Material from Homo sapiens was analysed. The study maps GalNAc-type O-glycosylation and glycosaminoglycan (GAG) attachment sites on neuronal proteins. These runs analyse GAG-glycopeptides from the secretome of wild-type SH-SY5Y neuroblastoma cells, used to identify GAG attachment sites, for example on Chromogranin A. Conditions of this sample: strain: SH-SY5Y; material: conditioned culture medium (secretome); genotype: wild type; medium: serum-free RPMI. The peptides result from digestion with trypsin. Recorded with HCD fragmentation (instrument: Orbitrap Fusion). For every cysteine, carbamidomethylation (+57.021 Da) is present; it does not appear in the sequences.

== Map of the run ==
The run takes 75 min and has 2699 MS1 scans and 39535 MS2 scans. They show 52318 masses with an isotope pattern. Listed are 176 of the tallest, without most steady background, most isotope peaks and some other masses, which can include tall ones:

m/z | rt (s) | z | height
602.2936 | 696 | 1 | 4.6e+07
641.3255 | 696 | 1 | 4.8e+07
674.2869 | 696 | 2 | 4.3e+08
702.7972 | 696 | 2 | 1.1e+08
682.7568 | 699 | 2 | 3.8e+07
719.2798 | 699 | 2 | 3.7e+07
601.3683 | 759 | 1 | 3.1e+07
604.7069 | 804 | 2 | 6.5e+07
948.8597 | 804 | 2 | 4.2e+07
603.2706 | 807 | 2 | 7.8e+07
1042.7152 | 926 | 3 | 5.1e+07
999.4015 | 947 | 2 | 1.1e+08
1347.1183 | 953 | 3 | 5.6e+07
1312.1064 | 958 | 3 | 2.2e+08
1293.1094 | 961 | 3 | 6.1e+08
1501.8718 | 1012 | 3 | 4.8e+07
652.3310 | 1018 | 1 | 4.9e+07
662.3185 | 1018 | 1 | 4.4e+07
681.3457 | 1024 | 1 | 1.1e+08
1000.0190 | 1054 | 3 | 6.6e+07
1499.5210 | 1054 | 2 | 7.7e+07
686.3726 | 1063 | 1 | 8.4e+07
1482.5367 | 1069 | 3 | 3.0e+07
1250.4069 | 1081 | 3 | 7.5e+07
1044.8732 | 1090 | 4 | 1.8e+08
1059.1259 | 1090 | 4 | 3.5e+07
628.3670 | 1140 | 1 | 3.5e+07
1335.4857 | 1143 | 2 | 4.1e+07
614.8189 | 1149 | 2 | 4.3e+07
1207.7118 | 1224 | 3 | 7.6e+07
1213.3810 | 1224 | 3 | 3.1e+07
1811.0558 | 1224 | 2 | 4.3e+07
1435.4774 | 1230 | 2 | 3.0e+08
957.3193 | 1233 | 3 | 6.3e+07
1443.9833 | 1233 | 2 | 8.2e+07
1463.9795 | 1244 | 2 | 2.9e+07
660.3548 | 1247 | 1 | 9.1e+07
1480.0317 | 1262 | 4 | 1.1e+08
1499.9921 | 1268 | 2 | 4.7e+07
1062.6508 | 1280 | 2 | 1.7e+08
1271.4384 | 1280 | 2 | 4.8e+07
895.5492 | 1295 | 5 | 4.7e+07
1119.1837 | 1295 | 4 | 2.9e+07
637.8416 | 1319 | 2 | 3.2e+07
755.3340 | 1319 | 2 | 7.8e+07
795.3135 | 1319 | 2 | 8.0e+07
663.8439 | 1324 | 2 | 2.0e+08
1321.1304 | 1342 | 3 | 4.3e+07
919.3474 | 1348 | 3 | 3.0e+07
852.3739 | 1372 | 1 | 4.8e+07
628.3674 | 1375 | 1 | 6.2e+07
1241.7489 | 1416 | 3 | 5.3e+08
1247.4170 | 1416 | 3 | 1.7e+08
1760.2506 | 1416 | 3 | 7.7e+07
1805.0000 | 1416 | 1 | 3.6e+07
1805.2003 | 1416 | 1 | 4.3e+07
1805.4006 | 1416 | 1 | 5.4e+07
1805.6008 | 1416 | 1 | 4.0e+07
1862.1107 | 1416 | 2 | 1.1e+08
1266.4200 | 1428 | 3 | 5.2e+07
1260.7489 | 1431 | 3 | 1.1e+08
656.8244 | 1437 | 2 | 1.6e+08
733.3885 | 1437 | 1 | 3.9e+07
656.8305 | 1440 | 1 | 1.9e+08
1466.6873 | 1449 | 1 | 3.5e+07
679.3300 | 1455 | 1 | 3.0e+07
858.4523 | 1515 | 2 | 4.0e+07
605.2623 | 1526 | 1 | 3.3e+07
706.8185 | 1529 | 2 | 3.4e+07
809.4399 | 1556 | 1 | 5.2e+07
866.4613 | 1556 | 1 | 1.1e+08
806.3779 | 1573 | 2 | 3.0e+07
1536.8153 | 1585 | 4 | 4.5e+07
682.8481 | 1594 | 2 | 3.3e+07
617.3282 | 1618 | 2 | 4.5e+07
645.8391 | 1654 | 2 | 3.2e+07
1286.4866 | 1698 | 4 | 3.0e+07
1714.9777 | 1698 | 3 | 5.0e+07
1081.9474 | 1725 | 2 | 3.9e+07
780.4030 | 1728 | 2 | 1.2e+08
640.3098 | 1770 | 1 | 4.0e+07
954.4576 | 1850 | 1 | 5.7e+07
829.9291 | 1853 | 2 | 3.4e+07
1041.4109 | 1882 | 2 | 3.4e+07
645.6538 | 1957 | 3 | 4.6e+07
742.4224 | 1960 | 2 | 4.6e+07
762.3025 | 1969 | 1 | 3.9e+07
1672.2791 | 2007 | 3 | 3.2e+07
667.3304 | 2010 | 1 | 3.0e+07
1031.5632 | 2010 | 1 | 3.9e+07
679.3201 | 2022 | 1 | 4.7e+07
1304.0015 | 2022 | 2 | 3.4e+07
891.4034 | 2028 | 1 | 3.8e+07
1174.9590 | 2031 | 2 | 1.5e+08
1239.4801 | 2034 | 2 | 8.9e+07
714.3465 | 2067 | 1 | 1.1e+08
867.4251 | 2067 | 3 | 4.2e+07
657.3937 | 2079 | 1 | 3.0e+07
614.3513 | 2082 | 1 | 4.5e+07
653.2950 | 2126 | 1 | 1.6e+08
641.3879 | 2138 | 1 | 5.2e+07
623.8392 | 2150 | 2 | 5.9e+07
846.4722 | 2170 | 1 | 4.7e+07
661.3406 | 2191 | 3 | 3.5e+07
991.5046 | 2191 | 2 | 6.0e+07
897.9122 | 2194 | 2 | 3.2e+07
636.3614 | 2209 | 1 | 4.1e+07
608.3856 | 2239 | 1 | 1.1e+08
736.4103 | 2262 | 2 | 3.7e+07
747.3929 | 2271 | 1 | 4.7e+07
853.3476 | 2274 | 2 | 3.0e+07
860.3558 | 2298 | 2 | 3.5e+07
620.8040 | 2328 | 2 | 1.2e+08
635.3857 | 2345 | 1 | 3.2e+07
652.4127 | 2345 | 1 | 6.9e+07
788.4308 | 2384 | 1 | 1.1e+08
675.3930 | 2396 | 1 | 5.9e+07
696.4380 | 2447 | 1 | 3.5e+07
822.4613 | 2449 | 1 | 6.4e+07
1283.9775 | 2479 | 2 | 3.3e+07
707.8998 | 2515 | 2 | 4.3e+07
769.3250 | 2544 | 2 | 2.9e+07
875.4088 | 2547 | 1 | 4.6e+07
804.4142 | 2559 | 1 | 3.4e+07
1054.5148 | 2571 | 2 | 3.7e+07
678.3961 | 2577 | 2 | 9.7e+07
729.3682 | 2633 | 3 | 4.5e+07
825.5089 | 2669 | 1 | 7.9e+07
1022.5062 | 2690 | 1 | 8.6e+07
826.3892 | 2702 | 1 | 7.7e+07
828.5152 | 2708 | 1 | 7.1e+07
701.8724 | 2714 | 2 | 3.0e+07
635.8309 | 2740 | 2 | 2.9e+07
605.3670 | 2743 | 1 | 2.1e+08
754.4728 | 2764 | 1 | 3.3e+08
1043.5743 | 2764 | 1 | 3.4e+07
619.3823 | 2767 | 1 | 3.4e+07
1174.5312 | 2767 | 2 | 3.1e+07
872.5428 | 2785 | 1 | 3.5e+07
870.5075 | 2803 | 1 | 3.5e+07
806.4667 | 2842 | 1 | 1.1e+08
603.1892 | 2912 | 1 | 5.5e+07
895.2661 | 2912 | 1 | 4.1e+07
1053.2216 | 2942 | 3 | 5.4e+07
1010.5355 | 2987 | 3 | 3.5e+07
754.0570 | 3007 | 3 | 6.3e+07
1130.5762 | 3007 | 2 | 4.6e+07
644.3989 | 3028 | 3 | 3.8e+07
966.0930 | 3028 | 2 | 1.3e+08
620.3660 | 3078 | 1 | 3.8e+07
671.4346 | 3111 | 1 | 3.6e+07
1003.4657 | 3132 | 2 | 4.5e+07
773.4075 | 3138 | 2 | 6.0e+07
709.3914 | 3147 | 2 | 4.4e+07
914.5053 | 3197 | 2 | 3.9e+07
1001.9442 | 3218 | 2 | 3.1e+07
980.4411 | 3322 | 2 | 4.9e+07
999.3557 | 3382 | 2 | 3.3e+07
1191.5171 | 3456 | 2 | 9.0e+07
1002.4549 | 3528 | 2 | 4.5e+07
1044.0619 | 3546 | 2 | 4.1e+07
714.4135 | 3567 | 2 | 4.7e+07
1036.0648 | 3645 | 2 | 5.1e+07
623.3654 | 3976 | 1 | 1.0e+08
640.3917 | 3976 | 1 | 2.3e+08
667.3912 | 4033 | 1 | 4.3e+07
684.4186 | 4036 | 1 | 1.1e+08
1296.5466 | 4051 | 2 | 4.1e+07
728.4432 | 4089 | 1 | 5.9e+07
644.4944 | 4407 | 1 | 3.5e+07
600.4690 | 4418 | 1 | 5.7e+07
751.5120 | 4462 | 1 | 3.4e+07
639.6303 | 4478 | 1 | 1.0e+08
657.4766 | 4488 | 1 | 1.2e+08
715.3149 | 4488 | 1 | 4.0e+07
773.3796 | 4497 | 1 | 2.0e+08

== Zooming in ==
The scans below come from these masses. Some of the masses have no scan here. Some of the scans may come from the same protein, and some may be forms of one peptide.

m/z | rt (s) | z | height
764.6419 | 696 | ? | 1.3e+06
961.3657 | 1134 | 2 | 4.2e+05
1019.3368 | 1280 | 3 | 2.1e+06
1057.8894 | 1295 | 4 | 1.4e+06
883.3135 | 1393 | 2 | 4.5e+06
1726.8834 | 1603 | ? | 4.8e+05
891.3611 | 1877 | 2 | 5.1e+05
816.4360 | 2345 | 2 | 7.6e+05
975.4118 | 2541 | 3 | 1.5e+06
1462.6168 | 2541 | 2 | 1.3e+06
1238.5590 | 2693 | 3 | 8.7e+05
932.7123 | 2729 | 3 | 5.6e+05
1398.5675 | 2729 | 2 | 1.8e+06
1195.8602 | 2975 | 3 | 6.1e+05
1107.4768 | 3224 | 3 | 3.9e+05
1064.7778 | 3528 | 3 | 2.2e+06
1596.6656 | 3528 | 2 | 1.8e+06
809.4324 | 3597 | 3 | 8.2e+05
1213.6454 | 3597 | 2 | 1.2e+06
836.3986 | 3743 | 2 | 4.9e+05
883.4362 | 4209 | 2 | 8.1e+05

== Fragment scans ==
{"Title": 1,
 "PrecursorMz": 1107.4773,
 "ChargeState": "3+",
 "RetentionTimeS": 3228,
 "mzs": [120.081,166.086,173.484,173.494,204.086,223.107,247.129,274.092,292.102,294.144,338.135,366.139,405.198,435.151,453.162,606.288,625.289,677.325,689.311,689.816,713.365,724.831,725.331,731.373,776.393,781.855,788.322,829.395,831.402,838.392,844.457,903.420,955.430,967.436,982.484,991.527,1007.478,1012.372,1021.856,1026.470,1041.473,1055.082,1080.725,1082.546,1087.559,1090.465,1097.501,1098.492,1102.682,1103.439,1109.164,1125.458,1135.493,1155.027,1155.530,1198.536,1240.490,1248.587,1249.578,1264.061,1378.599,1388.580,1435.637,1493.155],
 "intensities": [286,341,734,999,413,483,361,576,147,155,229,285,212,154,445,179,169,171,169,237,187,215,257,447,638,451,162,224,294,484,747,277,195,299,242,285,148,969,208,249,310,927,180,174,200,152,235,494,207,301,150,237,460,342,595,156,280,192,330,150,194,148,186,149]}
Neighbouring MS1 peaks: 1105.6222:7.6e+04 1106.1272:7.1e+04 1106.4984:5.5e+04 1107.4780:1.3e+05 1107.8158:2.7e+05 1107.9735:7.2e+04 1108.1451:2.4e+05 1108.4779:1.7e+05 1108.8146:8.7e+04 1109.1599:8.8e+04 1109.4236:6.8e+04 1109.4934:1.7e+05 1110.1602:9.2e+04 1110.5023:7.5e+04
Fragment annotation:
166.086	y(1)
223.107	y(2)
338.135	y(3)
453.162	y(4)
1012.372	y(9)
1125.458	y(10)
1240.490	y(11)
606.288	b(5)
677.325	b(6)
776.393	b(7)
1135.493	b(10)
689.311	b(12) 2+
724.831	b(13) 2+
781.855	b(14) 2+
838.392	b(15) 2+
967.436	b(17) 2+
1098.492	b(19) 2+
1155.027	b(20) 2+
1198.536	b(21) 2+
435.151	y(4)-H2O
829.395	b(15)-H2O 2+
120.081	imm(F)
689.816	b(12) 2+ isotope
725.331	b(13) 2+ isotope
1155.530	b(20) 2+ isotope
Likeliest peptide: KADYQAVDDEIEANLEEFDISEDDIDDGF (0.99)
Source protein: Calpain-2 catalytic subunit (CAPN2, P17655)

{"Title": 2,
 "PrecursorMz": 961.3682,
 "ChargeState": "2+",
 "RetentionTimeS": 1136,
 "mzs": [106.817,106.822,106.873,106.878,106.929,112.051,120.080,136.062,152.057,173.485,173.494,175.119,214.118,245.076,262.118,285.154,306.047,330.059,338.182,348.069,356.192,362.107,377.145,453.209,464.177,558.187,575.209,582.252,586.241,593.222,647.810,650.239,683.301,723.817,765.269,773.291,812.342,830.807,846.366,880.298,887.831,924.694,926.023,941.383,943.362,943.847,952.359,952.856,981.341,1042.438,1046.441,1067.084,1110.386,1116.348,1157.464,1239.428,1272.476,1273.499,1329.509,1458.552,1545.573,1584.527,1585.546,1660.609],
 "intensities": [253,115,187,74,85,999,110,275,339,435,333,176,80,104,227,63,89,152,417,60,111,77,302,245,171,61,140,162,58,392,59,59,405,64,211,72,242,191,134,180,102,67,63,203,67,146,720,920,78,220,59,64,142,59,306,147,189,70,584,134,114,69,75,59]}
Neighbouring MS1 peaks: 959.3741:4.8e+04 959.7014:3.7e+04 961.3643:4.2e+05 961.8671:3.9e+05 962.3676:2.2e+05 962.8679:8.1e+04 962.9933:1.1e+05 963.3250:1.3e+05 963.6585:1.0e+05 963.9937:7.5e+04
Fragment annotation:
175.119	y(1)
338.182	y(2)
453.209	y(3)
582.252	y(4)
683.301	y(5)
812.342	y(6)
941.383	y(7)
1042.438	y(8)
1157.464	y(9)
1272.476	y(10)
1329.509	y(11)
1458.552	y(12)
1545.573	y(13)
773.291	y(13) 2+
1660.609	y(14)
830.807	y(14) 2+
887.831	y(15) 2+
262.118	b(2)
377.145	b(3)
464.177	b(4)
593.222	b(5)
650.239	b(6)
765.269	b(7)
880.298	b(8)
981.341	b(9)
1110.386	b(10)
1239.428	b(11)
575.209	b(5)-H2O
952.359	precursor-H2O 2+
952.856	precursor-NH3 2+
245.076	internal-ED
120.080	imm(F)
Likeliest peptide: FNDSEGDDTEETEDYR (0.99)
Source protein: Bcl-2-associated transcription factor 1 (BCLAF1, Q9NYF8)

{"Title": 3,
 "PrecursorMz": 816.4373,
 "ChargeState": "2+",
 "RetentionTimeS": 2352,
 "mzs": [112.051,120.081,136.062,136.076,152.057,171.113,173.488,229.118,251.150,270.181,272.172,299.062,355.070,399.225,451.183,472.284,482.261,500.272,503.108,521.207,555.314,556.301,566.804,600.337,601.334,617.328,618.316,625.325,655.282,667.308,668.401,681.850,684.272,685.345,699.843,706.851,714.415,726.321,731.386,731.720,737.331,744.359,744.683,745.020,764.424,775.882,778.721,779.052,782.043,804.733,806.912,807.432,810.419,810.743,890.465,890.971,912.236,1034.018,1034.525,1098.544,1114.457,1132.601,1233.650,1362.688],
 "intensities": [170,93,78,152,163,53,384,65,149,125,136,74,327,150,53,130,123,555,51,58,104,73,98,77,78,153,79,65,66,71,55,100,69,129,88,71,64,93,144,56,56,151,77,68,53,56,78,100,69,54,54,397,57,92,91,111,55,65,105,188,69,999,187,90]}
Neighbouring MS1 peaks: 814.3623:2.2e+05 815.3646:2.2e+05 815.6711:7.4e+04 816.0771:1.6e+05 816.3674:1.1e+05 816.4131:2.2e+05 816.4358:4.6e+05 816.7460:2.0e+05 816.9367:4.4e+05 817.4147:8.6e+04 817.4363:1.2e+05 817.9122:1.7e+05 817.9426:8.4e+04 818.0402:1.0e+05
Fragment annotation:
272.172	y(2)
472.284	y(4)
601.334	y(5)
714.415	y(6)
1132.601	y(10)
566.804	y(10) 2+
1233.650	y(11)
617.328	y(11) 2+
1362.688	y(12)
681.850	y(12) 2+
731.386	y(13) 2+
171.113	b(2)
270.181	b(3)
399.225	b(4)
500.272	b(5)
482.261	b(5)-H2O
807.432	precursor-H2O 2+
229.118	internal-VE
136.076	imm(Y)
Likeliest peptide: GLVETPTGYIESLPR (0.99)
Source protein: Nucleosome assembly protein 1-like 1 (NAP1L1, P55209)

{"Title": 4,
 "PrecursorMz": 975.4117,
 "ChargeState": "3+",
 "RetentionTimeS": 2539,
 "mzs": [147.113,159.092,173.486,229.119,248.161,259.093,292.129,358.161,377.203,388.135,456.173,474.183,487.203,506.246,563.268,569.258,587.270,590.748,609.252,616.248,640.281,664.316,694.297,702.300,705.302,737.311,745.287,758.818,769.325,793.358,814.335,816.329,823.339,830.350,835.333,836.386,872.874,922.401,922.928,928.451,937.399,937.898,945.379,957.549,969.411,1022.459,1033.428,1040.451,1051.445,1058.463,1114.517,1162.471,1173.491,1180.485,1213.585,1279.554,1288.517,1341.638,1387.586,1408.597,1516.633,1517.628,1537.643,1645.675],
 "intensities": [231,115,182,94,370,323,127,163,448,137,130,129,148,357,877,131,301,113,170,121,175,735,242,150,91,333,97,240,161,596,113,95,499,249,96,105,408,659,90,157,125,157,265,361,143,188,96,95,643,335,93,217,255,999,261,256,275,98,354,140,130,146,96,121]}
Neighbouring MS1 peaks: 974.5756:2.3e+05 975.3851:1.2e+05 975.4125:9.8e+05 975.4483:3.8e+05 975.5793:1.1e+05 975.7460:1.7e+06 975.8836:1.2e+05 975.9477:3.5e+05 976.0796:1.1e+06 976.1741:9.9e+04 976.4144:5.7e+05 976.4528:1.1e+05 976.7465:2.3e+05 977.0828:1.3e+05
Fragment annotation:
147.113	y(1)
248.161	y(2)
377.203	y(3)
506.246	y(4)
563.268	y(5)
664.316	y(6)
793.358	y(7)
922.401	y(8)
1051.445	y(9)
1180.485	y(10)
590.748	y(10) 2+
1279.554	y(11)
640.281	y(11) 2+
1408.597	y(12)
1537.643	y(13)
769.325	y(13) 2+
474.183	b(4)
587.270	b(5)
702.300	b(6)
830.350	b(7)
945.379	b(8)
1058.463	b(9)
1173.491	b(10)
1288.517	b(11)
1387.586	b(12)
1516.633	b(13)
1645.675	b(14)
1033.428	y(9)-H2O
1162.471	y(10)-H2O
456.173	b(4)-H2O
569.258	b(5)-H2O
1040.451	b(9)-H2O
969.411	precursor-H2O 3+
229.119	internal-LD
259.093	internal-EE
358.161	internal-ELD
388.135	internal-EEE
487.203	internal-EEVE
1517.628	b(13) isotope
Likeliest peptide: EQSELDQDLDDVEEVEEEETGEETK (0.99)
Source protein: Nucleosome assembly protein 1-like 1 (NAP1L1, P55209)

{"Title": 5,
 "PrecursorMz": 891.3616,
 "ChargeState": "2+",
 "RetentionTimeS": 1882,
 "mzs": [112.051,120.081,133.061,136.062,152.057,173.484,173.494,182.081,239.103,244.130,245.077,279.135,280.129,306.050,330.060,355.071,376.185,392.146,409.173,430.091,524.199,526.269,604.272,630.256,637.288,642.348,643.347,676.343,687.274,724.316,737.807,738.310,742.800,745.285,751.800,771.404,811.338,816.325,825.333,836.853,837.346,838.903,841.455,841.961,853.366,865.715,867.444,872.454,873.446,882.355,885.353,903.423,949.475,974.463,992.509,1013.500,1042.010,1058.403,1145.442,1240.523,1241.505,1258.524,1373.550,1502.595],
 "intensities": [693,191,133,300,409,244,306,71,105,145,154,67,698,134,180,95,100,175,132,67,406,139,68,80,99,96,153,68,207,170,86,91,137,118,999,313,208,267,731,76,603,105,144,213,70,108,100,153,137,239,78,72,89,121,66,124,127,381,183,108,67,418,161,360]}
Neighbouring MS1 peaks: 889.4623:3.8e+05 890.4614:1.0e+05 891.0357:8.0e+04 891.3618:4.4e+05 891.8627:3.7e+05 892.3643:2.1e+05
Fragment annotation:
133.061	y(1)
280.129	y(2)
409.173	y(3)
524.199	y(4)
637.288	y(5)
724.316	y(6)
853.366	y(7)
630.256	b(5)
745.285	b(6)
1058.403	b(9)
1145.442	b(10)
1258.524	b(11)
1373.550	b(12)
687.274	b(12) 2+
1502.595	b(13)
751.800	b(13) 2+
825.333	b(14) 2+
392.146	y(3)-NH3
1240.523	b(11)-H2O
742.800	b(13)-H2O 2+
816.325	b(14)-H2O 2+
882.355	precursor-H2O 2+
245.077	internal-DE
120.081	imm(F)
Likeliest peptide: DTFEHDPSESIDEFN (0.99)
Source protein: Bcl-2-associated transcription factor 1 (BCLAF1, Q9NYF8)

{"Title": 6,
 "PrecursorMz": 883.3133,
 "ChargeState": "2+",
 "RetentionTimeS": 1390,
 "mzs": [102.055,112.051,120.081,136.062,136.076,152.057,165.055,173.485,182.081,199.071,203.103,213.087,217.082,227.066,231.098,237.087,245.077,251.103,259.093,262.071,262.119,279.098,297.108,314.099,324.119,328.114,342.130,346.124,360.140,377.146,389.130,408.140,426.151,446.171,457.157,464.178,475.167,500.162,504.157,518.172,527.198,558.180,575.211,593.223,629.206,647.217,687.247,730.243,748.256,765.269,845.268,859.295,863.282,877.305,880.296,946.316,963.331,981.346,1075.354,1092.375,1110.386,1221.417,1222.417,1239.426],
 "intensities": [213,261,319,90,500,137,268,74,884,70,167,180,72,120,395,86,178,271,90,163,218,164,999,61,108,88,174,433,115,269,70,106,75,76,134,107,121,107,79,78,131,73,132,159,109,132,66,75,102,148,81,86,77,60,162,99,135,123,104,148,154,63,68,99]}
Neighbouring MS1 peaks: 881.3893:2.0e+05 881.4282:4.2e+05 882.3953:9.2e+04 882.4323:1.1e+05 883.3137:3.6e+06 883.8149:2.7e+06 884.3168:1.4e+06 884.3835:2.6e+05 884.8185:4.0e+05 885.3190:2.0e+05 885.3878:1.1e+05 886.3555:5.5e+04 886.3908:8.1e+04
Relative to scan 2, the neutral mass is about 156.11 Da lighter. The peaks in common include scan 2's b(3), b(4), b(5), b(7), b(8), b(9), b(10) and b(11). Shifted by that mass: that scan's y(3) to 297.108 (y(2) here), y(4) to 426.151 (y(3) here), y(5) to 527.198 (y(4) here).
Fragment annotation:
182.081	y(1)
297.108	y(2)
426.151	y(3)
527.198	y(4)
262.119	b(2)
377.146	b(3)
464.178	b(4)
593.223	b(5)
765.269	b(7)
880.296	b(8)
981.346	b(9)
1110.386	b(10)
1239.426	b(11)
279.098	y(2)-H2O
408.140	y(3)-H2O
446.171	b(4)-H2O
575.211	b(5)-H2O
963.331	b(9)-H2O
1092.375	b(10)-H2O
1221.417	b(11)-H2O
199.071	internal-SE-H2O
203.103	internal-TE-CO
213.087	internal-TE-H2O
217.082	internal-SE
227.066	internal-ED-H2O
231.098	internal-TE
245.077	internal-ED
259.093	internal-EE
328.114	internal-DTE-H2O
342.130	internal-TEE-H2O
346.124	internal-DTE
360.140	internal-TEE
389.130	internal-DSEG
475.167	internal-DTEE
102.055	imm(E)
120.081	imm(F)
136.076	imm(Y)
1222.417	b(11)-H2O isotope
Likeliest peptide: FNDSEGDDTEETEDY (0.99)
Source protein: Bcl-2-associated transcription factor 1 (BCLAF1, Q9NYF8)

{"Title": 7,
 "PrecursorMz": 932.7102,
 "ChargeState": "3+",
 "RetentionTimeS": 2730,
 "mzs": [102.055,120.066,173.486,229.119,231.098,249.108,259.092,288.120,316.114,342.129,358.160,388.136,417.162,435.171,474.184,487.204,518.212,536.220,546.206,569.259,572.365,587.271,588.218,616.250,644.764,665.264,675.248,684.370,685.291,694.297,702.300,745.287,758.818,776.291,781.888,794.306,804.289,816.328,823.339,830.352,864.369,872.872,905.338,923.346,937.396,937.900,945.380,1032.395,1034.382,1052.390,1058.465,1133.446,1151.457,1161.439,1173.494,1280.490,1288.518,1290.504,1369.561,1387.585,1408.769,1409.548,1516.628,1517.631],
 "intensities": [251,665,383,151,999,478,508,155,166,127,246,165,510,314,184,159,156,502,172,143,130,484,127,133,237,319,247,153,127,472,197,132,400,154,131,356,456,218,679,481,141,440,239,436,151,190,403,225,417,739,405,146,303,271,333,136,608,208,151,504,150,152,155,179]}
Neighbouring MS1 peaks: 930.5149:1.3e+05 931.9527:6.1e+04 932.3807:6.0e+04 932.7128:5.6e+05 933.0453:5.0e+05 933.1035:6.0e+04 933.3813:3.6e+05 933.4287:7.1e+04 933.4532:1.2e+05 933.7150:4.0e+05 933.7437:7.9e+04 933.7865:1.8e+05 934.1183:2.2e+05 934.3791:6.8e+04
Compared with scan 4, this peptide measures about 128.10 Da lighter. Shared peaks include that scan's b(6), b(7), b(8), b(9), b(10), b(11), b(12) and b(13). Moved by the same mass: scan 4's y(5) to 435.171 (y(4) here), y(6) to 536.220 (y(5) here), y(7) to 665.264 (y(6) here), y(8) to 794.306 (y(7) here), y(9) to 923.346 (y(8) here).
Fragment annotation:
120.066	y(1)
249.108	y(2)
435.171	y(4)
536.220	y(5)
665.264	y(6)
794.306	y(7)
923.346	y(8)
1052.390	y(9)
1151.457	y(10)
1280.490	y(11)
1409.548	y(12)
474.184	b(4)
587.271	b(5)
702.300	b(6)
830.352	b(7)
945.380	b(8)
1058.465	b(9)
1173.494	b(10)
1288.518	b(11)
1387.585	b(12)
1516.628	b(13)
231.098	y(2)-H2O
417.162	y(4)-H2O
518.212	y(5)-H2O
776.291	y(7)-H2O
905.338	y(8)-H2O
1034.382	y(9)-H2O
1133.446	y(10)-H2O
569.259	b(5)-H2O
102.055	a(1)
229.119	internal-LD
259.092	internal-EE
288.120	internal-ETG
316.114	internal-GEE
358.160	internal-ELD
388.136	internal-EEE
487.204	internal-EEVE
1517.631	b(13) isotope
Likeliest peptide: EQSELDQDLDDVEEVEEEETGEET (0.99)
Source protein: Nucleosome assembly protein 1-like 1 (NAP1L1, P55209)

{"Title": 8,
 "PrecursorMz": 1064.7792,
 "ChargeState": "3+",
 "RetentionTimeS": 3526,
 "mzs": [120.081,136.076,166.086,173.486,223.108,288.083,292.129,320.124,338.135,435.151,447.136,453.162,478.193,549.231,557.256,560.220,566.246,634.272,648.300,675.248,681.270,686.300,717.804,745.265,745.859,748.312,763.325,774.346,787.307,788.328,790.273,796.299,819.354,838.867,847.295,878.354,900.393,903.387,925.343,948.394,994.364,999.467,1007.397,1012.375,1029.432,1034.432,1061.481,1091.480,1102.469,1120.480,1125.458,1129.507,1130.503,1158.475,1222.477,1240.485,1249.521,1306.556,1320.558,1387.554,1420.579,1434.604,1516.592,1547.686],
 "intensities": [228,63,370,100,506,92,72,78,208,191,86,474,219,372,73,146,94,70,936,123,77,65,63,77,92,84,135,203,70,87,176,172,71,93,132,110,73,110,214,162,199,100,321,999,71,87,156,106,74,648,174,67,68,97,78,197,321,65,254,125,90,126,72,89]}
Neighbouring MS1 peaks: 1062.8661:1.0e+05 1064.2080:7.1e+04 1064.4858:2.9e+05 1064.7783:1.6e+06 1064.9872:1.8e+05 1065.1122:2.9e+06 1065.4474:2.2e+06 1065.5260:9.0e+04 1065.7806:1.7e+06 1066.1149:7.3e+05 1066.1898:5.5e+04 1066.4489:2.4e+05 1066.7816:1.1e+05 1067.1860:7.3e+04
Relative to scan 1, this peptide measures about 128.09 Da lighter. Recurring here: scan 1's y(1), y(2), y(3), y(4), y(9), y(10) and y(11). Moved by the same mass: scan 1's b(5) to 478.193 (b(4) here), b(6) to 549.231 (b(5) here), b(7) to 648.300 (b(6) here), b(10) to 1007.397 (b(9) here).
Fragment annotation:
166.086	y(1)
223.108	y(2)
338.135	y(3)
453.162	y(4)
566.246	y(5)
681.270	y(6)
796.299	y(7)
925.343	y(8)
1012.375	y(9)
1125.458	y(10)
1240.485	y(11)
1387.554	y(12)
1516.592	y(13)
478.193	b(4)
549.231	b(5)
648.300	b(6)
763.325	b(7)
878.354	b(8)
1007.397	b(9)
1120.480	b(10)
1249.521	b(11)
1320.558	b(12)
1434.604	b(13)
1547.686	b(14)
320.124	y(3)-H2O
435.151	y(4)-H2O
994.364	y(9)-H2O
1222.477	y(11)-H2O
1102.469	b(10)-H2O
288.083	internal-DDG
292.129	internal-YQ
447.136	internal-SEDD
120.081	imm(F)
136.076	imm(Y)
Likeliest peptide: ADYQAVDDEIEANLEEFDISEDDIDDGF (0.99)
Source protein: Calpain-2 catalytic subunit (CAPN2, P17655)

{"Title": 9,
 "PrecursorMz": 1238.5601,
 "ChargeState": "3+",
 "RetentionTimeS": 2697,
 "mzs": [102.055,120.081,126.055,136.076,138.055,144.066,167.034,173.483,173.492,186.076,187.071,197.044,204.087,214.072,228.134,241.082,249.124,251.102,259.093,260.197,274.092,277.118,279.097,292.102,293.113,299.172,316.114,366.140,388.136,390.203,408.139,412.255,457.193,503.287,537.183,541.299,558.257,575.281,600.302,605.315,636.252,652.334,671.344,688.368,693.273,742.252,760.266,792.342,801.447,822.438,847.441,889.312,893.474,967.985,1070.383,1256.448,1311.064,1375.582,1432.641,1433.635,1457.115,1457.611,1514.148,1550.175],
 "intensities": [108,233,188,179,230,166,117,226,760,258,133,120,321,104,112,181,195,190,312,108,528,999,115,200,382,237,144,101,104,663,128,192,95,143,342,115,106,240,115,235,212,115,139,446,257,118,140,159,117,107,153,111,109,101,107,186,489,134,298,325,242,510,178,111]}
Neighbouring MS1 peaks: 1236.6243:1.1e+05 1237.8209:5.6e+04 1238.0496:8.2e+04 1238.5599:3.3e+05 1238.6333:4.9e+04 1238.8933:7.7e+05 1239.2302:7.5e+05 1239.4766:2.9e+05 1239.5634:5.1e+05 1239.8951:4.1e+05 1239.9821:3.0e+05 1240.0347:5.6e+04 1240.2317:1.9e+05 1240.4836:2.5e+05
Fragment annotation:
260.197	y(2)
605.315	y(5)
847.441	y(7)
1432.641	y(12)
1311.064	y(21) 2+
1375.582	y(22) 2+
1457.115	y(23) 2+
277.118	b(2)
390.203	b(3)
503.287	b(4)
688.368	b(6)
801.447	b(7)
600.302	b(5)-NH3
671.344	b(6)-NH3
249.124	a(2)
299.172	internal-INA
388.136	internal-EEE
412.255	internal-IINA
457.193	internal-EPTE
102.055	imm(E)
120.081	imm(F)
136.076	imm(Y)
1433.635	y(12) isotope
1457.611	y(23) 2+ isotope
Likeliest peptide: FEIINAIYEPTEEECEWKPDEEDEISEELK (0.90)
Source protein: Nucleosome assembly protein 1-like 1 (NAP1L1, P55209)

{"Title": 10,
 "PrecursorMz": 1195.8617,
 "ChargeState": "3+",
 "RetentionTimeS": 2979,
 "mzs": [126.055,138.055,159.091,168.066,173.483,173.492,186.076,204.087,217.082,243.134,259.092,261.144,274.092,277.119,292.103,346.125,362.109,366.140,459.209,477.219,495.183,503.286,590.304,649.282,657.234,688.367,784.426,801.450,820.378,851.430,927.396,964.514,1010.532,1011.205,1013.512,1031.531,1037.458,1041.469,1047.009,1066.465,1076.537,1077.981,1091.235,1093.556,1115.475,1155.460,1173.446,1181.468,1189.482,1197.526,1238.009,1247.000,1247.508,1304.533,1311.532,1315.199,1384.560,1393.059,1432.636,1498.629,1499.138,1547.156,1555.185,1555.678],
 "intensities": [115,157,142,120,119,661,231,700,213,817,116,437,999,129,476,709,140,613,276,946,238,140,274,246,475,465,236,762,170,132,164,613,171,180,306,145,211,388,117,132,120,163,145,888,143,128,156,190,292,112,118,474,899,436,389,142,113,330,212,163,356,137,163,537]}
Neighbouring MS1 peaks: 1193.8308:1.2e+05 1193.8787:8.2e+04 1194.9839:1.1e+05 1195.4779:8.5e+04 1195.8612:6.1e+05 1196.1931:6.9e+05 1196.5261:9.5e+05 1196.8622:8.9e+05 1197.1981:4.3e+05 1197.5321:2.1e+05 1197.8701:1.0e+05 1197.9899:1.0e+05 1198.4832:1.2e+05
Compared with scan 9, the neutral mass is about 128.10 Da lighter. Shared peaks include scan 9's b(2), b(4), b(6) and b(7). Moved by the same mass, divided by the ion's charge: scan 9's y(5) to 477.219 (y(4) here), y(12) to 1304.533 (y(11) here), y(21) 2+ to 1247.000 (y(20) 2+ here), y(22) 2+ to 1311.532 (y(21) 2+ here), y(23) 2+ to 1393.059 (y(22) 2+ here).
Fragment annotation:
261.144	y(2)
477.219	y(4)
590.304	y(5)
1304.533	y(11)
1432.636	y(12)
1247.000	y(20) 2+
1311.532	y(21) 2+
1393.059	y(22) 2+
277.119	b(2)
503.286	b(4)
688.367	b(6)
801.450	b(7)
964.514	b(8)
1093.556	b(9)
1498.629	b(24) 2+
1555.185	b(25) 2+
243.134	y(2)-H2O
459.209	y(4)-H2O
1189.482	y(10)-H2O
1238.009	y(20)-H2O 2+
1384.560	y(22)-NH3 2+
784.426	b(7)-NH3
1076.537	b(9)-NH3
217.082	internal-SE
259.092	internal-EE
346.125	internal-SEE
159.091	imm(W)
1247.508	y(20) 2+ isotope
1499.138	b(24) 2+ isotope
1555.678	b(25) 2+ isotope
Likeliest peptide: FEIINAIYEPTEEECEWKPDEEDEISEEL (0.90)
Source protein: Nucleosome assembly protein 1-like 1 (NAP1L1, P55209)

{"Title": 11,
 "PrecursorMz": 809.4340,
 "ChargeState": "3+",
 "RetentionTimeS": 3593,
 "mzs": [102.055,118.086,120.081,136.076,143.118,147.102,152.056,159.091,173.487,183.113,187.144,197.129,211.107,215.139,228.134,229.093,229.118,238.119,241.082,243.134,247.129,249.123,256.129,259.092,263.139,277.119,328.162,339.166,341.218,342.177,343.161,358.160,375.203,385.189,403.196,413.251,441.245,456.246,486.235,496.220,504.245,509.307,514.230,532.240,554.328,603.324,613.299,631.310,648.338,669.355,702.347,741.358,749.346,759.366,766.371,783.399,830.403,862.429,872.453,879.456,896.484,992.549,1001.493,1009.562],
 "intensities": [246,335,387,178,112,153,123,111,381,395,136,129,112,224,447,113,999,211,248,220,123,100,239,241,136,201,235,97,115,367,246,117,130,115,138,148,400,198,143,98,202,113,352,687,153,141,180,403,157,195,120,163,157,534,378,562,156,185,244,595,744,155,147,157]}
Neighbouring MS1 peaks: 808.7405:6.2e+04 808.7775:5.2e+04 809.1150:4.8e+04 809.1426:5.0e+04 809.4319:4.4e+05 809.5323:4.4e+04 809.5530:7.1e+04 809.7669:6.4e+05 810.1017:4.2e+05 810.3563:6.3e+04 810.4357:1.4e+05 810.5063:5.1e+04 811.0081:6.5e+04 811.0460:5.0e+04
Fragment annotation:
118.086	y(1)
247.129	y(2)
228.134	b(2)
342.177	b(3)
441.245	b(4)
554.328	b(5)
669.355	b(6)
783.399	b(7)
896.484	b(8)
1009.562	b(9)
229.118	y(2)-H2O
358.160	y(3)-H2O
211.107	b(2)-NH3
766.371	b(7)-NH3
879.456	b(8)-NH3
992.549	b(9)-NH3
413.251	a(4)
238.119	internal-PGT-H2O
256.129	internal-PGT
328.162	internal-NNV
341.218	internal-NLI
343.161	internal-IDN
403.196	internal-PGTF
456.246	internal-IDNL
504.245	internal-FEVQ
532.240	internal-PGTFE
631.310	internal-PGTFEV
102.055	imm(E)
120.081	imm(F)
Likeliest peptide: INNVIDNLIVAPGTFEVQIEEV (0.90)
Source protein: Interleukin enhancer-binding factor 2 (ILF2, Q12905)

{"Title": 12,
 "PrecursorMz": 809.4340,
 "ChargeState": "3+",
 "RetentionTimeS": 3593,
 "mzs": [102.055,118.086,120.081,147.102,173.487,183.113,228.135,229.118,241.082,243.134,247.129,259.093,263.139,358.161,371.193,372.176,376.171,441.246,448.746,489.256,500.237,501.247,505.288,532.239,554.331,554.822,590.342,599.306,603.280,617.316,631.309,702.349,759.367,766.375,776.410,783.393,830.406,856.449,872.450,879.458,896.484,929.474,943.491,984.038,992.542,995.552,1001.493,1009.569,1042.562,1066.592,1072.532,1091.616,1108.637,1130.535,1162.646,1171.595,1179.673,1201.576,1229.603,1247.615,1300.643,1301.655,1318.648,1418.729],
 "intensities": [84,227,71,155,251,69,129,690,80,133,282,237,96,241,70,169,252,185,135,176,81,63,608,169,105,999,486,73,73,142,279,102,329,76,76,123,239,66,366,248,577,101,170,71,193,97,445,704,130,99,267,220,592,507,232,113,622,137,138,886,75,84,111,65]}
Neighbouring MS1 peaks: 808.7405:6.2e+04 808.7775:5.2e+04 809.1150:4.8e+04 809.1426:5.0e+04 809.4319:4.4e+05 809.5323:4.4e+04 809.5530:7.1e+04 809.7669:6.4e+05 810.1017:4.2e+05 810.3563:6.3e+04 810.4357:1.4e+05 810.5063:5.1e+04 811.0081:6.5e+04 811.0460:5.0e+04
The same precursor as scan 11 and at about the same time. Recurring here: scan 11's b(2), b(4), b(5), b(7), b(8), b(9), y(1) and y(2).
Fragment annotation:
118.086	y(1)
247.129	y(2)
376.171	y(3)
489.256	y(4)
617.316	y(5)
1247.615	y(11)
1318.648	y(12)
228.135	b(2)
441.246	b(4)
554.331	b(5)
783.393	b(7)
896.484	b(8)
1009.569	b(9)
1108.637	b(10)
1179.673	b(11)
229.118	y(2)-H2O
358.161	y(3)-H2O
599.306	y(5)-H2O
1229.603	y(11)-H2O
1300.643	y(12)-H2O
766.375	b(7)-NH3
879.458	b(8)-NH3
992.542	b(9)-NH3
1091.616	b(10)-NH3
1162.646	b(11)-NH3
241.082	internal-EE-H2O
243.134	internal-IE
259.093	internal-EE
371.193	internal-QIE
372.176	internal-IEE
500.237	internal-QIEE
532.239	internal-PGTFE
631.309	internal-PGTFEV
102.055	imm(E)
120.081	imm(F)
1301.655	y(12)-H2O isotope
Likeliest peptide: INNVIDNLIVAPGTFEVQIEEV (0.99)
Source protein: Interleukin enhancer-binding factor 2 (ILF2, Q12905)

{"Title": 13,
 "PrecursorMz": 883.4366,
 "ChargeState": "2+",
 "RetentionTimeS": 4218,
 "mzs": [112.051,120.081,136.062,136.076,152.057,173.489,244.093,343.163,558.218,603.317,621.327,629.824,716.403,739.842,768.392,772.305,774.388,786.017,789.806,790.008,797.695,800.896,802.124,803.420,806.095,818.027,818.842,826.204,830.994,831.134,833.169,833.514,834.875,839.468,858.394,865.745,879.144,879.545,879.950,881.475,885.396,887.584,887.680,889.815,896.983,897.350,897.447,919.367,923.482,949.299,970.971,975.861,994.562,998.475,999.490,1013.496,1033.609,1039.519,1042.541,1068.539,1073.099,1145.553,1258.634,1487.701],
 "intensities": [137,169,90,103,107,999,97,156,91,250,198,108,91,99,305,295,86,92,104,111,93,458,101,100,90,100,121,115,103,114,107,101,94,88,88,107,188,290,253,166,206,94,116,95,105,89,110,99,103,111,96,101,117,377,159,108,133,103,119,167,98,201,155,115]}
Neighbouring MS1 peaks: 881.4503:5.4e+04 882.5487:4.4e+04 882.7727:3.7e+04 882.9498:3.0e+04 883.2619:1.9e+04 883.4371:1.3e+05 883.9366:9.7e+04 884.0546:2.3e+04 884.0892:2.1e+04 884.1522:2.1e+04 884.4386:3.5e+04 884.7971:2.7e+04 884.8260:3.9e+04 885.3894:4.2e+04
Fragment annotation:
621.327	y(5)
768.392	y(6)
881.475	y(7)
994.562	y(8)
244.093	b(2)
558.218	b(5)
772.305	b(7)
885.396	b(8)
998.475	b(9)
1145.553	b(10)
1258.634	b(11)
1487.701	b(13)
603.317	y(5)-H2O
343.163	internal-QDV
120.081	imm(F)
Likeliest peptide: DQEGQDVLLFIDNIF (0.99)
Source protein: ATP synthase F(1) complex subunit beta, mitochondrial (ATP5F1B, P06576)

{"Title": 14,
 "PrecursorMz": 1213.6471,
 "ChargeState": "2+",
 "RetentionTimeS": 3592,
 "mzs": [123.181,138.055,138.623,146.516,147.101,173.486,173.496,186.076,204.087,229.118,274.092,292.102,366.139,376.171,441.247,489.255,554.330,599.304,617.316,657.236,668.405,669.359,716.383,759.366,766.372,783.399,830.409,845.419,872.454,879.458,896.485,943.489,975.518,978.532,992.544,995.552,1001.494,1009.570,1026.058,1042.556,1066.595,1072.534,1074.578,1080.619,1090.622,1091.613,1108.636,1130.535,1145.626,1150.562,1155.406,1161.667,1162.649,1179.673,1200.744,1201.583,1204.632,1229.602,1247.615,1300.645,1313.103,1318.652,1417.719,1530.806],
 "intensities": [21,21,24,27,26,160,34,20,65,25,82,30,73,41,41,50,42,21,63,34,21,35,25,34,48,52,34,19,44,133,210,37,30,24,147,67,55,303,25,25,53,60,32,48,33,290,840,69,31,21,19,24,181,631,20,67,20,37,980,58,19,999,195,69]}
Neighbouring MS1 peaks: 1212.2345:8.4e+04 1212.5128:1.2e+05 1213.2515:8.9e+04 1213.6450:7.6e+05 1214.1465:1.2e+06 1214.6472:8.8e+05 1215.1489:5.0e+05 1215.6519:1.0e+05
The same neutral mass as scan 11, in a different charge state and at about the same time. Shared peaks include that scan's b(4), b(5), b(6), b(7), b(8) and b(9).
Fragment annotation:
376.171	y(3)
489.255	y(4)
617.316	y(5)
716.383	y(6)
845.419	y(7)
1150.562	y(10)
1247.615	y(11)
1318.652	y(12)
1417.719	y(13)
1530.806	y(14)
441.247	b(4)
554.330	b(5)
669.359	b(6)
783.399	b(7)
896.485	b(8)
1009.570	b(9)
1108.636	b(10)
1179.673	b(11)
229.118	y(2)-H2O
599.304	y(5)-H2O
1229.602	y(11)-H2O
1300.645	y(12)-H2O
766.372	b(7)-NH3
879.458	b(8)-NH3
992.544	b(9)-NH3
1090.622	b(10)-H2O
1091.613	b(10)-NH3
1161.667	b(11)-H2O
1162.649	b(11)-NH3
1204.632	precursor-H2O 2+
Likeliest peptide: INNVIDNLIVAPGTFEVQIEEV (0.99)
Source protein: Interleukin enhancer-binding factor 2 (ILF2, Q12905)

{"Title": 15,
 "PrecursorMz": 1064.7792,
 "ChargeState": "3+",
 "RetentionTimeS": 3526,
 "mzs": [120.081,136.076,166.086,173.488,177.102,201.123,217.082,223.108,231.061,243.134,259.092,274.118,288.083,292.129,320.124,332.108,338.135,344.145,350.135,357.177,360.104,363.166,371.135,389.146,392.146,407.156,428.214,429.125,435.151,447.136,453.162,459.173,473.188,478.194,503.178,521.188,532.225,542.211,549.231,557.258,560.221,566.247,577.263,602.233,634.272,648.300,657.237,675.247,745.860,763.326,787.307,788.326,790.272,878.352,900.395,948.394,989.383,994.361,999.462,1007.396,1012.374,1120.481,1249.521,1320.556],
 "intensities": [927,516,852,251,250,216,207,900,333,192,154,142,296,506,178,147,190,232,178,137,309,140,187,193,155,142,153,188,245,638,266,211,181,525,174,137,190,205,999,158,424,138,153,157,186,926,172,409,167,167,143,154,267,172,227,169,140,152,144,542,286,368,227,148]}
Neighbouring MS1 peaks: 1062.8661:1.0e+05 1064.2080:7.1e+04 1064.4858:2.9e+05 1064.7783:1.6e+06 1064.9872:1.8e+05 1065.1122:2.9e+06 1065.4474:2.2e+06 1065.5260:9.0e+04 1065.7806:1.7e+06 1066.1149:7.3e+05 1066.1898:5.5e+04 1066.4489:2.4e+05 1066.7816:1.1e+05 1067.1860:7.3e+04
The same precursor as scan 8 and at about the same time. The peaks in common include scan 8's b(11), b(12), y(1), y(2), y(3), y(4), y(5) and y(9).
Fragment annotation:
166.086	y(1)
223.108	y(2)
338.135	y(3)
453.162	y(4)
566.247	y(5)
1012.374	y(9)
350.135	b(3)
478.194	b(4)
549.231	b(5)
648.300	b(6)
763.326	b(7)
878.352	b(8)
1007.396	b(9)
1120.481	b(10)
1249.521	b(11)
1320.556	b(12)
320.124	y(3)-H2O
435.151	y(4)-H2O
994.361	y(9)-H2O
989.383	b(9)-H2O
201.123	internal-IS
217.082	internal-SE
231.061	internal-DD
243.134	internal-EI
259.092	internal-EE
288.083	internal-DDG
292.129	internal-YQ
332.108	internal-SED
344.145	internal-DDI
357.177	internal-NLE
360.104	internal-DDE
363.166	internal-YQA
392.146	internal-EFD
407.156	internal-DYQ
428.214	internal-IEAN
447.136	internal-SEDD
459.173	internal-VDDE
473.188	internal-DDEI
521.188	internal-EEFD
120.081	imm(F)
136.076	imm(Y)
Likeliest peptide: ADYQAVDDEIEANLEEFDISEDDIDDGF (0.99)
Source protein: Calpain-2 catalytic subunit (CAPN2, P17655)

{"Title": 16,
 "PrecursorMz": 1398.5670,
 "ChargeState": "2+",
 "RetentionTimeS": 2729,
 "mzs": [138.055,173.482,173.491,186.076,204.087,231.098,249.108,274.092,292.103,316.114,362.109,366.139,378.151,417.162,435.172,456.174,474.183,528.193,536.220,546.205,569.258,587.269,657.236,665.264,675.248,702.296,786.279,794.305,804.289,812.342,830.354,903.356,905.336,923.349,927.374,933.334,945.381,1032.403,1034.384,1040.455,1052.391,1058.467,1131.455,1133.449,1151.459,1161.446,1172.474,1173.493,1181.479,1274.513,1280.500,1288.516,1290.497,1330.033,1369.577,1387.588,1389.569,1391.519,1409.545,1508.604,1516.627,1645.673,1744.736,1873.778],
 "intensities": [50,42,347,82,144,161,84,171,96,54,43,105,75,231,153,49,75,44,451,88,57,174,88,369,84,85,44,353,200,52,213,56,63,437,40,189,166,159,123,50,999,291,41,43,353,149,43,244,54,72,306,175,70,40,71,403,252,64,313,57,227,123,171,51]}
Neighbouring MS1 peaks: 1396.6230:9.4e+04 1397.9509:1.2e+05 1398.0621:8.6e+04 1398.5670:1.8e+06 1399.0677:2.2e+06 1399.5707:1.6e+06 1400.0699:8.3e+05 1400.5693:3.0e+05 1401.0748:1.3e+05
The same neutral mass as scan 7, in a different charge state and at about the same time. Shared peaks include scan 7's y(5), y(6), y(7), y(8), y(9), y(10), y(11) and y(12).
Fragment annotation:
249.108	y(2)
378.151	y(3)
435.172	y(4)
536.220	y(5)
665.264	y(6)
794.305	y(7)
923.349	y(8)
1052.391	y(9)
1151.459	y(10)
1280.500	y(11)
1409.545	y(12)
1508.604	y(13)
474.183	b(4)
587.269	b(5)
702.296	b(6)
830.354	b(7)
945.381	b(8)
1058.467	b(9)
1173.493	b(10)
1288.516	b(11)
1387.588	b(12)
1516.627	b(13)
1645.673	b(14)
1744.736	b(15)
1873.778	b(16)
231.098	y(2)-H2O
417.162	y(4)-H2O
905.336	y(8)-H2O
1034.384	y(9)-H2O
1133.449	y(10)-H2O
456.174	b(4)-H2O
569.258	b(5)-H2O
812.342	b(7)-H2O
927.374	b(8)-H2O
1040.455	b(9)-H2O
1369.577	b(12)-H2O
1389.569	precursor-H2O 2+
316.114	internal-GEE
Likeliest peptide: EQSELDQDLDDVEEVEEEETGEET (0.99)
Source protein: Nucleosome assembly protein 1-like 1 (NAP1L1, P55209)

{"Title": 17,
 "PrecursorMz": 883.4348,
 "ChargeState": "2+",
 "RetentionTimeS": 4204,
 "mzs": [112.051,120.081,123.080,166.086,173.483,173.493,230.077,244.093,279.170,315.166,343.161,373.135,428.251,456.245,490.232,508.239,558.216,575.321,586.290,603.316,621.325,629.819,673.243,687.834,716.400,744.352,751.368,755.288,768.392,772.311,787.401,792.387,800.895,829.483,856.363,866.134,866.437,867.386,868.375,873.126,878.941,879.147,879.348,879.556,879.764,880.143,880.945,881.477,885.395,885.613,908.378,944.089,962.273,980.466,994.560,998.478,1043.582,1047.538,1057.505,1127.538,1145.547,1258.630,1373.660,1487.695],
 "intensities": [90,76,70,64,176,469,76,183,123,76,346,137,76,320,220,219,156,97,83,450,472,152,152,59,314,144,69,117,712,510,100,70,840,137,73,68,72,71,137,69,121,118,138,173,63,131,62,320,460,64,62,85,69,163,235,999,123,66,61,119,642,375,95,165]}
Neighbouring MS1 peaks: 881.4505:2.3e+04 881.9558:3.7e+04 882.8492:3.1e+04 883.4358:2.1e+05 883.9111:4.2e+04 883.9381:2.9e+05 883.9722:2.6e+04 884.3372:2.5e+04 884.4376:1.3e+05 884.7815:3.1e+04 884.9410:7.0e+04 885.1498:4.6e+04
Same precursor as scan 13 and at about the same time. Shared peaks include scan 13's b(9), b(10), b(11), b(13), y(5), y(6), y(7) and y(8).
Fragment annotation:
166.086	y(1)
279.170	y(2)
508.239	y(4)
621.325	y(5)
768.392	y(6)
881.477	y(7)
994.560	y(8)
244.093	b(2)
373.135	b(3)
558.216	b(5)
673.243	b(6)
772.311	b(7)
885.395	b(8)
998.478	b(9)
1145.547	b(10)
1258.630	b(11)
1373.660	b(12)
1487.695	b(13)
490.232	y(4)-H2O
603.316	y(5)-H2O
751.368	y(6)-NH3
755.288	b(7)-NH3
867.386	b(8)-H2O
868.375	b(8)-NH3
980.466	b(9)-H2O
1127.538	b(10)-H2O
230.077	internal-DN
343.161	internal-QDV
456.245	internal-QDVL
120.081	imm(F)
Likeliest peptide: DQEGQDVLLFIDNIF (0.99)
Source protein: ATP synthase F(1) complex subunit beta, mitochondrial (ATP5F1B, P06576)

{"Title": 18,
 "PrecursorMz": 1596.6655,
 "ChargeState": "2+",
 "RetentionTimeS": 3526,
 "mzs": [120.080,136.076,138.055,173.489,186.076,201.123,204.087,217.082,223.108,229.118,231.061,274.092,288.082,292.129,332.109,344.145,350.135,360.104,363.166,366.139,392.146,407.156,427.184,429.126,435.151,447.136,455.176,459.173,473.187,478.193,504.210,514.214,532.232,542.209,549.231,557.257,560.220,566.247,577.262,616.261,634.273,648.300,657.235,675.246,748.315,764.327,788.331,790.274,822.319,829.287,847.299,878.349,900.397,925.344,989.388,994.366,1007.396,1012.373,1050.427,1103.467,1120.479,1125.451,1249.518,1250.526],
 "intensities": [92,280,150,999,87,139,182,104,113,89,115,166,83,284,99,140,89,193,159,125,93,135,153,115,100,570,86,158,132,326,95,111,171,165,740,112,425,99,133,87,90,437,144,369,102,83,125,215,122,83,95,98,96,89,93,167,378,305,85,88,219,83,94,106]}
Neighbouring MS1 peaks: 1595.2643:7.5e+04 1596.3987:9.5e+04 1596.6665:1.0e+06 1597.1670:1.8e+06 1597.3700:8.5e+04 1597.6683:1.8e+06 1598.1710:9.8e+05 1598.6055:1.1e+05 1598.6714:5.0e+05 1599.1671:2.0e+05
Same neutral mass as scan 8, in a different charge state and at about the same time. The peaks in common include that scan's b(9), b(10), b(11), y(2), y(5), y(8), y(9) and y(10).
Fragment annotation:
223.108	y(2)
566.247	y(5)
925.344	y(8)
1012.373	y(9)
1125.451	y(10)
350.135	b(3)
478.193	b(4)
549.231	b(5)
648.300	b(6)
878.349	b(8)
1007.396	b(9)
1120.479	b(10)
1249.518	b(11)
435.151	y(4)-H2O
994.366	y(9)-H2O
989.388	b(9)-H2O
288.082	internal-DDG
332.109	internal-SED
344.145	internal-DDI
360.104	internal-DDE
363.166	internal-YQA
392.146	internal-EFD
407.156	internal-DYQ
447.136	internal-SEDD
459.173	internal-VDDE
473.187	internal-DDEI
120.080	imm(F)
136.076	imm(Y)
1250.526	b(11) isotope
Likeliest peptide: ADYQAVDDEIEANLEEFDISEDDIDDGF (0.90)
Source protein: Calpain-2 catalytic subunit (CAPN2, P17655)

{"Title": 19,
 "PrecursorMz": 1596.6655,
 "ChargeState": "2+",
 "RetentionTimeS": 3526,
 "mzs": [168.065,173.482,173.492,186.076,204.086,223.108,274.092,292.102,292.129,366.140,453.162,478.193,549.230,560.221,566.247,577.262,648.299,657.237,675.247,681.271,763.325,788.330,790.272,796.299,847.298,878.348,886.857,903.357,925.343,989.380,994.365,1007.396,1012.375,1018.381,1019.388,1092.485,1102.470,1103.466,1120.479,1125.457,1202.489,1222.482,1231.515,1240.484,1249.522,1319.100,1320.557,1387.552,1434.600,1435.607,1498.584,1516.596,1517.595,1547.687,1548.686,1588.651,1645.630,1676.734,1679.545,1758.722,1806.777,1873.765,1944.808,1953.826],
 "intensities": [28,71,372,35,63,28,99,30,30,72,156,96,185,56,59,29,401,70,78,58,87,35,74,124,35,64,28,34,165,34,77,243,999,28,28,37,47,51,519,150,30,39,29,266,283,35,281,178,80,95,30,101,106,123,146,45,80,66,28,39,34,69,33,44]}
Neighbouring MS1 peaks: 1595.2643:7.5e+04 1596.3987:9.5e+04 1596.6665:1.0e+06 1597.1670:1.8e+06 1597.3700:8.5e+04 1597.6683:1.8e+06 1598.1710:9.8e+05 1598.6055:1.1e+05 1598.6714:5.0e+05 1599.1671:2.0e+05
Same precursor as scan 18 and at about the same time. Shared peaks include that scan's b(9), b(10), b(11), y(2), y(5), y(8), y(9) and y(10).
Fragment annotation:
223.108	y(2)
453.162	y(4)
566.247	y(5)
681.271	y(6)
796.299	y(7)
925.343	y(8)
1012.375	y(9)
1125.457	y(10)
1240.484	y(11)
1387.552	y(12)
1516.596	y(13)
1645.630	y(14)
1758.722	y(15)
478.193	b(4)
549.230	b(5)
648.299	b(6)
763.325	b(7)
878.348	b(8)
1007.396	b(9)
1120.479	b(10)
1249.522	b(11)
1320.557	b(12)
1434.600	b(13)
1547.687	b(14)
1676.734	b(15)
994.365	y(9)-H2O
1222.482	y(11)-H2O
1498.584	y(13)-H2O
989.380	b(9)-H2O
1102.470	b(10)-H2O
1231.515	b(11)-H2O
1092.485	a(10)
292.129	internal-YQ
1103.466	b(10)-H2O isotope
1435.607	b(13) isotope
1517.595	y(13) isotope
1548.686	b(14) isotope
Likeliest peptide: ADYQAVDDEIEANLEEFDISEDDIDDGF (0.99)
Source protein: Calpain-2 catalytic subunit (CAPN2, P17655)

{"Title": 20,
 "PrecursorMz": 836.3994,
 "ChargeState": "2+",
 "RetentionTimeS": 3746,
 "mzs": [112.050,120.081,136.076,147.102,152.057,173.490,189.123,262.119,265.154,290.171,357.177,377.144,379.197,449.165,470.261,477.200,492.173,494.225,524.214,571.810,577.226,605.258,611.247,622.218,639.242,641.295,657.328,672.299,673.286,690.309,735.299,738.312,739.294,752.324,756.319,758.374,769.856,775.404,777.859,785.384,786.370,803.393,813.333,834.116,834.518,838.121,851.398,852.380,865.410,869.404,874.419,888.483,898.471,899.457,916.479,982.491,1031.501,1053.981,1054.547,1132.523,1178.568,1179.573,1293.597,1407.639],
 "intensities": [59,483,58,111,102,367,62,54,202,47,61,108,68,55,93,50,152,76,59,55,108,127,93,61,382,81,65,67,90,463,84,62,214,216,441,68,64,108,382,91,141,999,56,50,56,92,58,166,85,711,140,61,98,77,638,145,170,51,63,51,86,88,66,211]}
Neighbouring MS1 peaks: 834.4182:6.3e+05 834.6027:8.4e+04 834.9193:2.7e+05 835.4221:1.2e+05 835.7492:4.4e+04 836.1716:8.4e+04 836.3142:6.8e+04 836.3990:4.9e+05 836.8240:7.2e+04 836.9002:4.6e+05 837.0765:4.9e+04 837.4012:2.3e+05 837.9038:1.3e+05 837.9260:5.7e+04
Fragment annotation:
265.154	y(2)
379.197	y(3)
494.225	y(4)
641.295	y(5)
756.319	y(6)
869.404	y(7)
982.491	y(8)
449.165	b(4)
577.226	b(5)
690.309	b(6)
803.393	b(7)
916.479	b(8)
1031.501	b(9)
1178.568	b(10)
1293.597	b(11)
1407.639	b(12)
477.200	y(4)-NH3
738.312	y(6)-H2O
739.294	y(6)-NH3
851.398	y(7)-H2O
852.380	y(7)-NH3
672.299	b(6)-H2O
673.286	b(6)-NH3
785.384	b(7)-H2O
786.370	b(7)-NH3
898.471	b(8)-H2O
899.457	b(8)-NH3
888.483	a(8)
262.119	internal-NF
357.177	internal-DQL
377.144	internal-FDN
470.261	internal-DQLI
492.173	internal-DFDN
524.214	internal-FDNF
120.081	imm(F)
1179.573	b(10) isotope
Likeliest peptide: FADDQLIIDFDNFV (0.99)
Source protein: Calpain-2 catalytic subunit (CAPN2, P17655)

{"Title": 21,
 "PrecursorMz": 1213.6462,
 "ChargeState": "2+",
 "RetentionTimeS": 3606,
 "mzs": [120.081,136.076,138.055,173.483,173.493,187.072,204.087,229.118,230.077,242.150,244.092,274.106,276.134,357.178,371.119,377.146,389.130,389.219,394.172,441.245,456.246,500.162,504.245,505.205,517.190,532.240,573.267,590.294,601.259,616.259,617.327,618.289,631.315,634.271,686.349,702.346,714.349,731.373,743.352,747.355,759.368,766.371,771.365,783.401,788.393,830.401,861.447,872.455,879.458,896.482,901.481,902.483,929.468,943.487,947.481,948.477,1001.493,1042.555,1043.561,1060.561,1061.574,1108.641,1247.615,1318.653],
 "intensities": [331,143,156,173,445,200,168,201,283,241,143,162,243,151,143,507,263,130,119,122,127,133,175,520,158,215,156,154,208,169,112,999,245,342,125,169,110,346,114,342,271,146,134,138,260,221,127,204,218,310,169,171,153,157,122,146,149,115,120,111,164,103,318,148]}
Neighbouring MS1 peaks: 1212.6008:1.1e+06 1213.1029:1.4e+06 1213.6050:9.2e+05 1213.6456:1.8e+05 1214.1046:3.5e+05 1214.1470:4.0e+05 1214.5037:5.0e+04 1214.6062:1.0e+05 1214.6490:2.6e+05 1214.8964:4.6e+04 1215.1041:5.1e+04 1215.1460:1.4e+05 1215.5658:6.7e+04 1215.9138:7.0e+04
Same precursor as scan 14 and at about the same time. Shared peaks include scan 14's b(4), b(7), b(8), b(10), y(11) and y(12).
Fragment annotation:
1247.615	y(11)
1318.653	y(12)
441.245	b(4)
783.401	b(7)
896.482	b(8)
1108.641	b(10)
229.118	y(2)-H2O
766.371	b(7)-NH3
879.458	b(8)-NH3
120.081	imm(F)
Likeliest peptide: INNVIDNLIVAPGTFEVQIEEV (0.60)
Source protein: Interleukin enhancer-binding factor 2 (ILF2, Q12905), if the peptide is right

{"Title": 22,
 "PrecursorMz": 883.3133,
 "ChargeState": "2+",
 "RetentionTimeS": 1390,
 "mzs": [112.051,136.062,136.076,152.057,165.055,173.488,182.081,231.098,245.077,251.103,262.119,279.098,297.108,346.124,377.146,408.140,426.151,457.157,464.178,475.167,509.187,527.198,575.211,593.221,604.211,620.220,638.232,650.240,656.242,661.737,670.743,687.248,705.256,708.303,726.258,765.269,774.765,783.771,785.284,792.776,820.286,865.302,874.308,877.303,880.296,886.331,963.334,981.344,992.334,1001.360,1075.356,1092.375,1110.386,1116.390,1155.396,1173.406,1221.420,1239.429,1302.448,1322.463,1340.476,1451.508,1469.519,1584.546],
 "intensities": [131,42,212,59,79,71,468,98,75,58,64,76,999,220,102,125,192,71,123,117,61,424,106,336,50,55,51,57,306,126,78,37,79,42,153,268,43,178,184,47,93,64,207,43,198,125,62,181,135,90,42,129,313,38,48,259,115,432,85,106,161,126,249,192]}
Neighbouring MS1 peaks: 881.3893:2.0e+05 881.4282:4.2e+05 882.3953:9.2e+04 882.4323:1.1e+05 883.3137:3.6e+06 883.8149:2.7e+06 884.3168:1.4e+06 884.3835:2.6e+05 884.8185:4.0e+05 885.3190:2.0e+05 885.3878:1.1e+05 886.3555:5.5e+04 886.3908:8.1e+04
Same precursor as scan 6 and at about the same time. Recurring here: scan 6's b(8), b(9), b(10), b(11), y(1), y(2), y(3) and y(4).
Fragment annotation:
182.081	y(1)
297.108	y(2)
426.151	y(3)
527.198	y(4)
656.242	y(5)
785.284	y(6)
886.331	y(7)
1001.360	y(8)
1116.390	y(9)
1173.406	y(10)
1302.448	y(11)
262.119	b(2)
377.146	b(3)
464.178	b(4)
593.221	b(5)
650.240	b(6)
765.269	b(7)
880.296	b(8)
981.344	b(9)
1110.386	b(10)
1239.429	b(11)
1340.476	b(12)
1469.519	b(13)
1584.546	b(14)
279.098	y(2)-H2O
408.140	y(3)-H2O
509.187	y(4)-H2O
638.232	y(5)-H2O
1155.396	y(10)-H2O
575.211	b(5)-H2O
963.334	b(9)-H2O
1092.375	b(10)-H2O
1221.420	b(11)-H2O
1322.463	b(12)-H2O
1451.508	b(13)-H2O
874.308	precursor-H2O 2+
231.098	internal-TE
245.077	internal-ED
346.124	internal-DTE
475.167	internal-DTEE
136.076	imm(Y)
Likeliest peptide: FNDSEGDDTEETEDY (0.99)
Source protein: Bcl-2-associated transcription factor 1 (BCLAF1, Q9NYF8)

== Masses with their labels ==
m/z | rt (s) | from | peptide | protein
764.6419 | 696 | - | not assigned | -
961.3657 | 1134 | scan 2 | FNDSEGDDTEETEDYR | BCLAF1
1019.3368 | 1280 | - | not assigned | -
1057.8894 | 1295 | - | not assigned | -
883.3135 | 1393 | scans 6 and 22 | FNDSEGDDTEETEDY | BCLAF1
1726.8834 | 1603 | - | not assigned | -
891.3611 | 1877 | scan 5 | DTFEHDPSESIDEFN | BCLAF1
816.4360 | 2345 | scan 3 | GLVETPTGYIESLPR | NAP1L1
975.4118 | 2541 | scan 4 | EQSELDQDLDDVEEVEEEETGEETK | NAP1L1
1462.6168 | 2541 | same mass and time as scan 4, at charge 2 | EQSELDQDLDDVEEVEEEETGEETK | NAP1L1
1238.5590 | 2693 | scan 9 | FEIINAIYEPTEEECEWKPDEEDEISEELK | NAP1L1
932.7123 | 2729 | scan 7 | EQSELDQDLDDVEEVEEEETGEET | NAP1L1
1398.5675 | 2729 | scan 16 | EQSELDQDLDDVEEVEEEETGEET | NAP1L1
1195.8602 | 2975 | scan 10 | FEIINAIYEPTEEECEWKPDEEDEISEEL | NAP1L1
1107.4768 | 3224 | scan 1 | KADYQAVDDEIEANLEEFDISEDDIDDGF | CAPN2
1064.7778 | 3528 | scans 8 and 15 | ADYQAVDDEIEANLEEFDISEDDIDDGF | CAPN2
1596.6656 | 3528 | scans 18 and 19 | ADYQAVDDEIEANLEEFDISEDDIDDGF | CAPN2
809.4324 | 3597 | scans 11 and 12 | INNVIDNLIVAPGTFEVQIEEV | ILF2
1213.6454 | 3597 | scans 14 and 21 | INNVIDNLIVAPGTFEVQIEEV | ILF2
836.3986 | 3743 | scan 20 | FADDQLIIDFDNFV | CAPN2
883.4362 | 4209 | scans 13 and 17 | DQEGQDVLLFIDNIF | ATP5F1B

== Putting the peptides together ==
- Scans 1, 8, 15, 18, 19 and 20: 3 peptides of Calpain-2 catalytic subunit (CAPN2, P17655). These scans cover residues 506-534 and 650-663 of its 700 residues.
- Scans 2, 5, 6 and 22: 3 peptides of Bcl-2-associated transcription factor 1 (BCLAF1, Q9NYF8). These scans cover residues 189-203 and 394-409 of its 920 residues.
- Scans 3, 4, 7, 9, 10 and 16: 5 peptides of Nucleosome assembly protein 1-like 1 (NAP1L1, P55209). These scans cover residues 8-32, 58-72 and 118-147 of its 391 residues.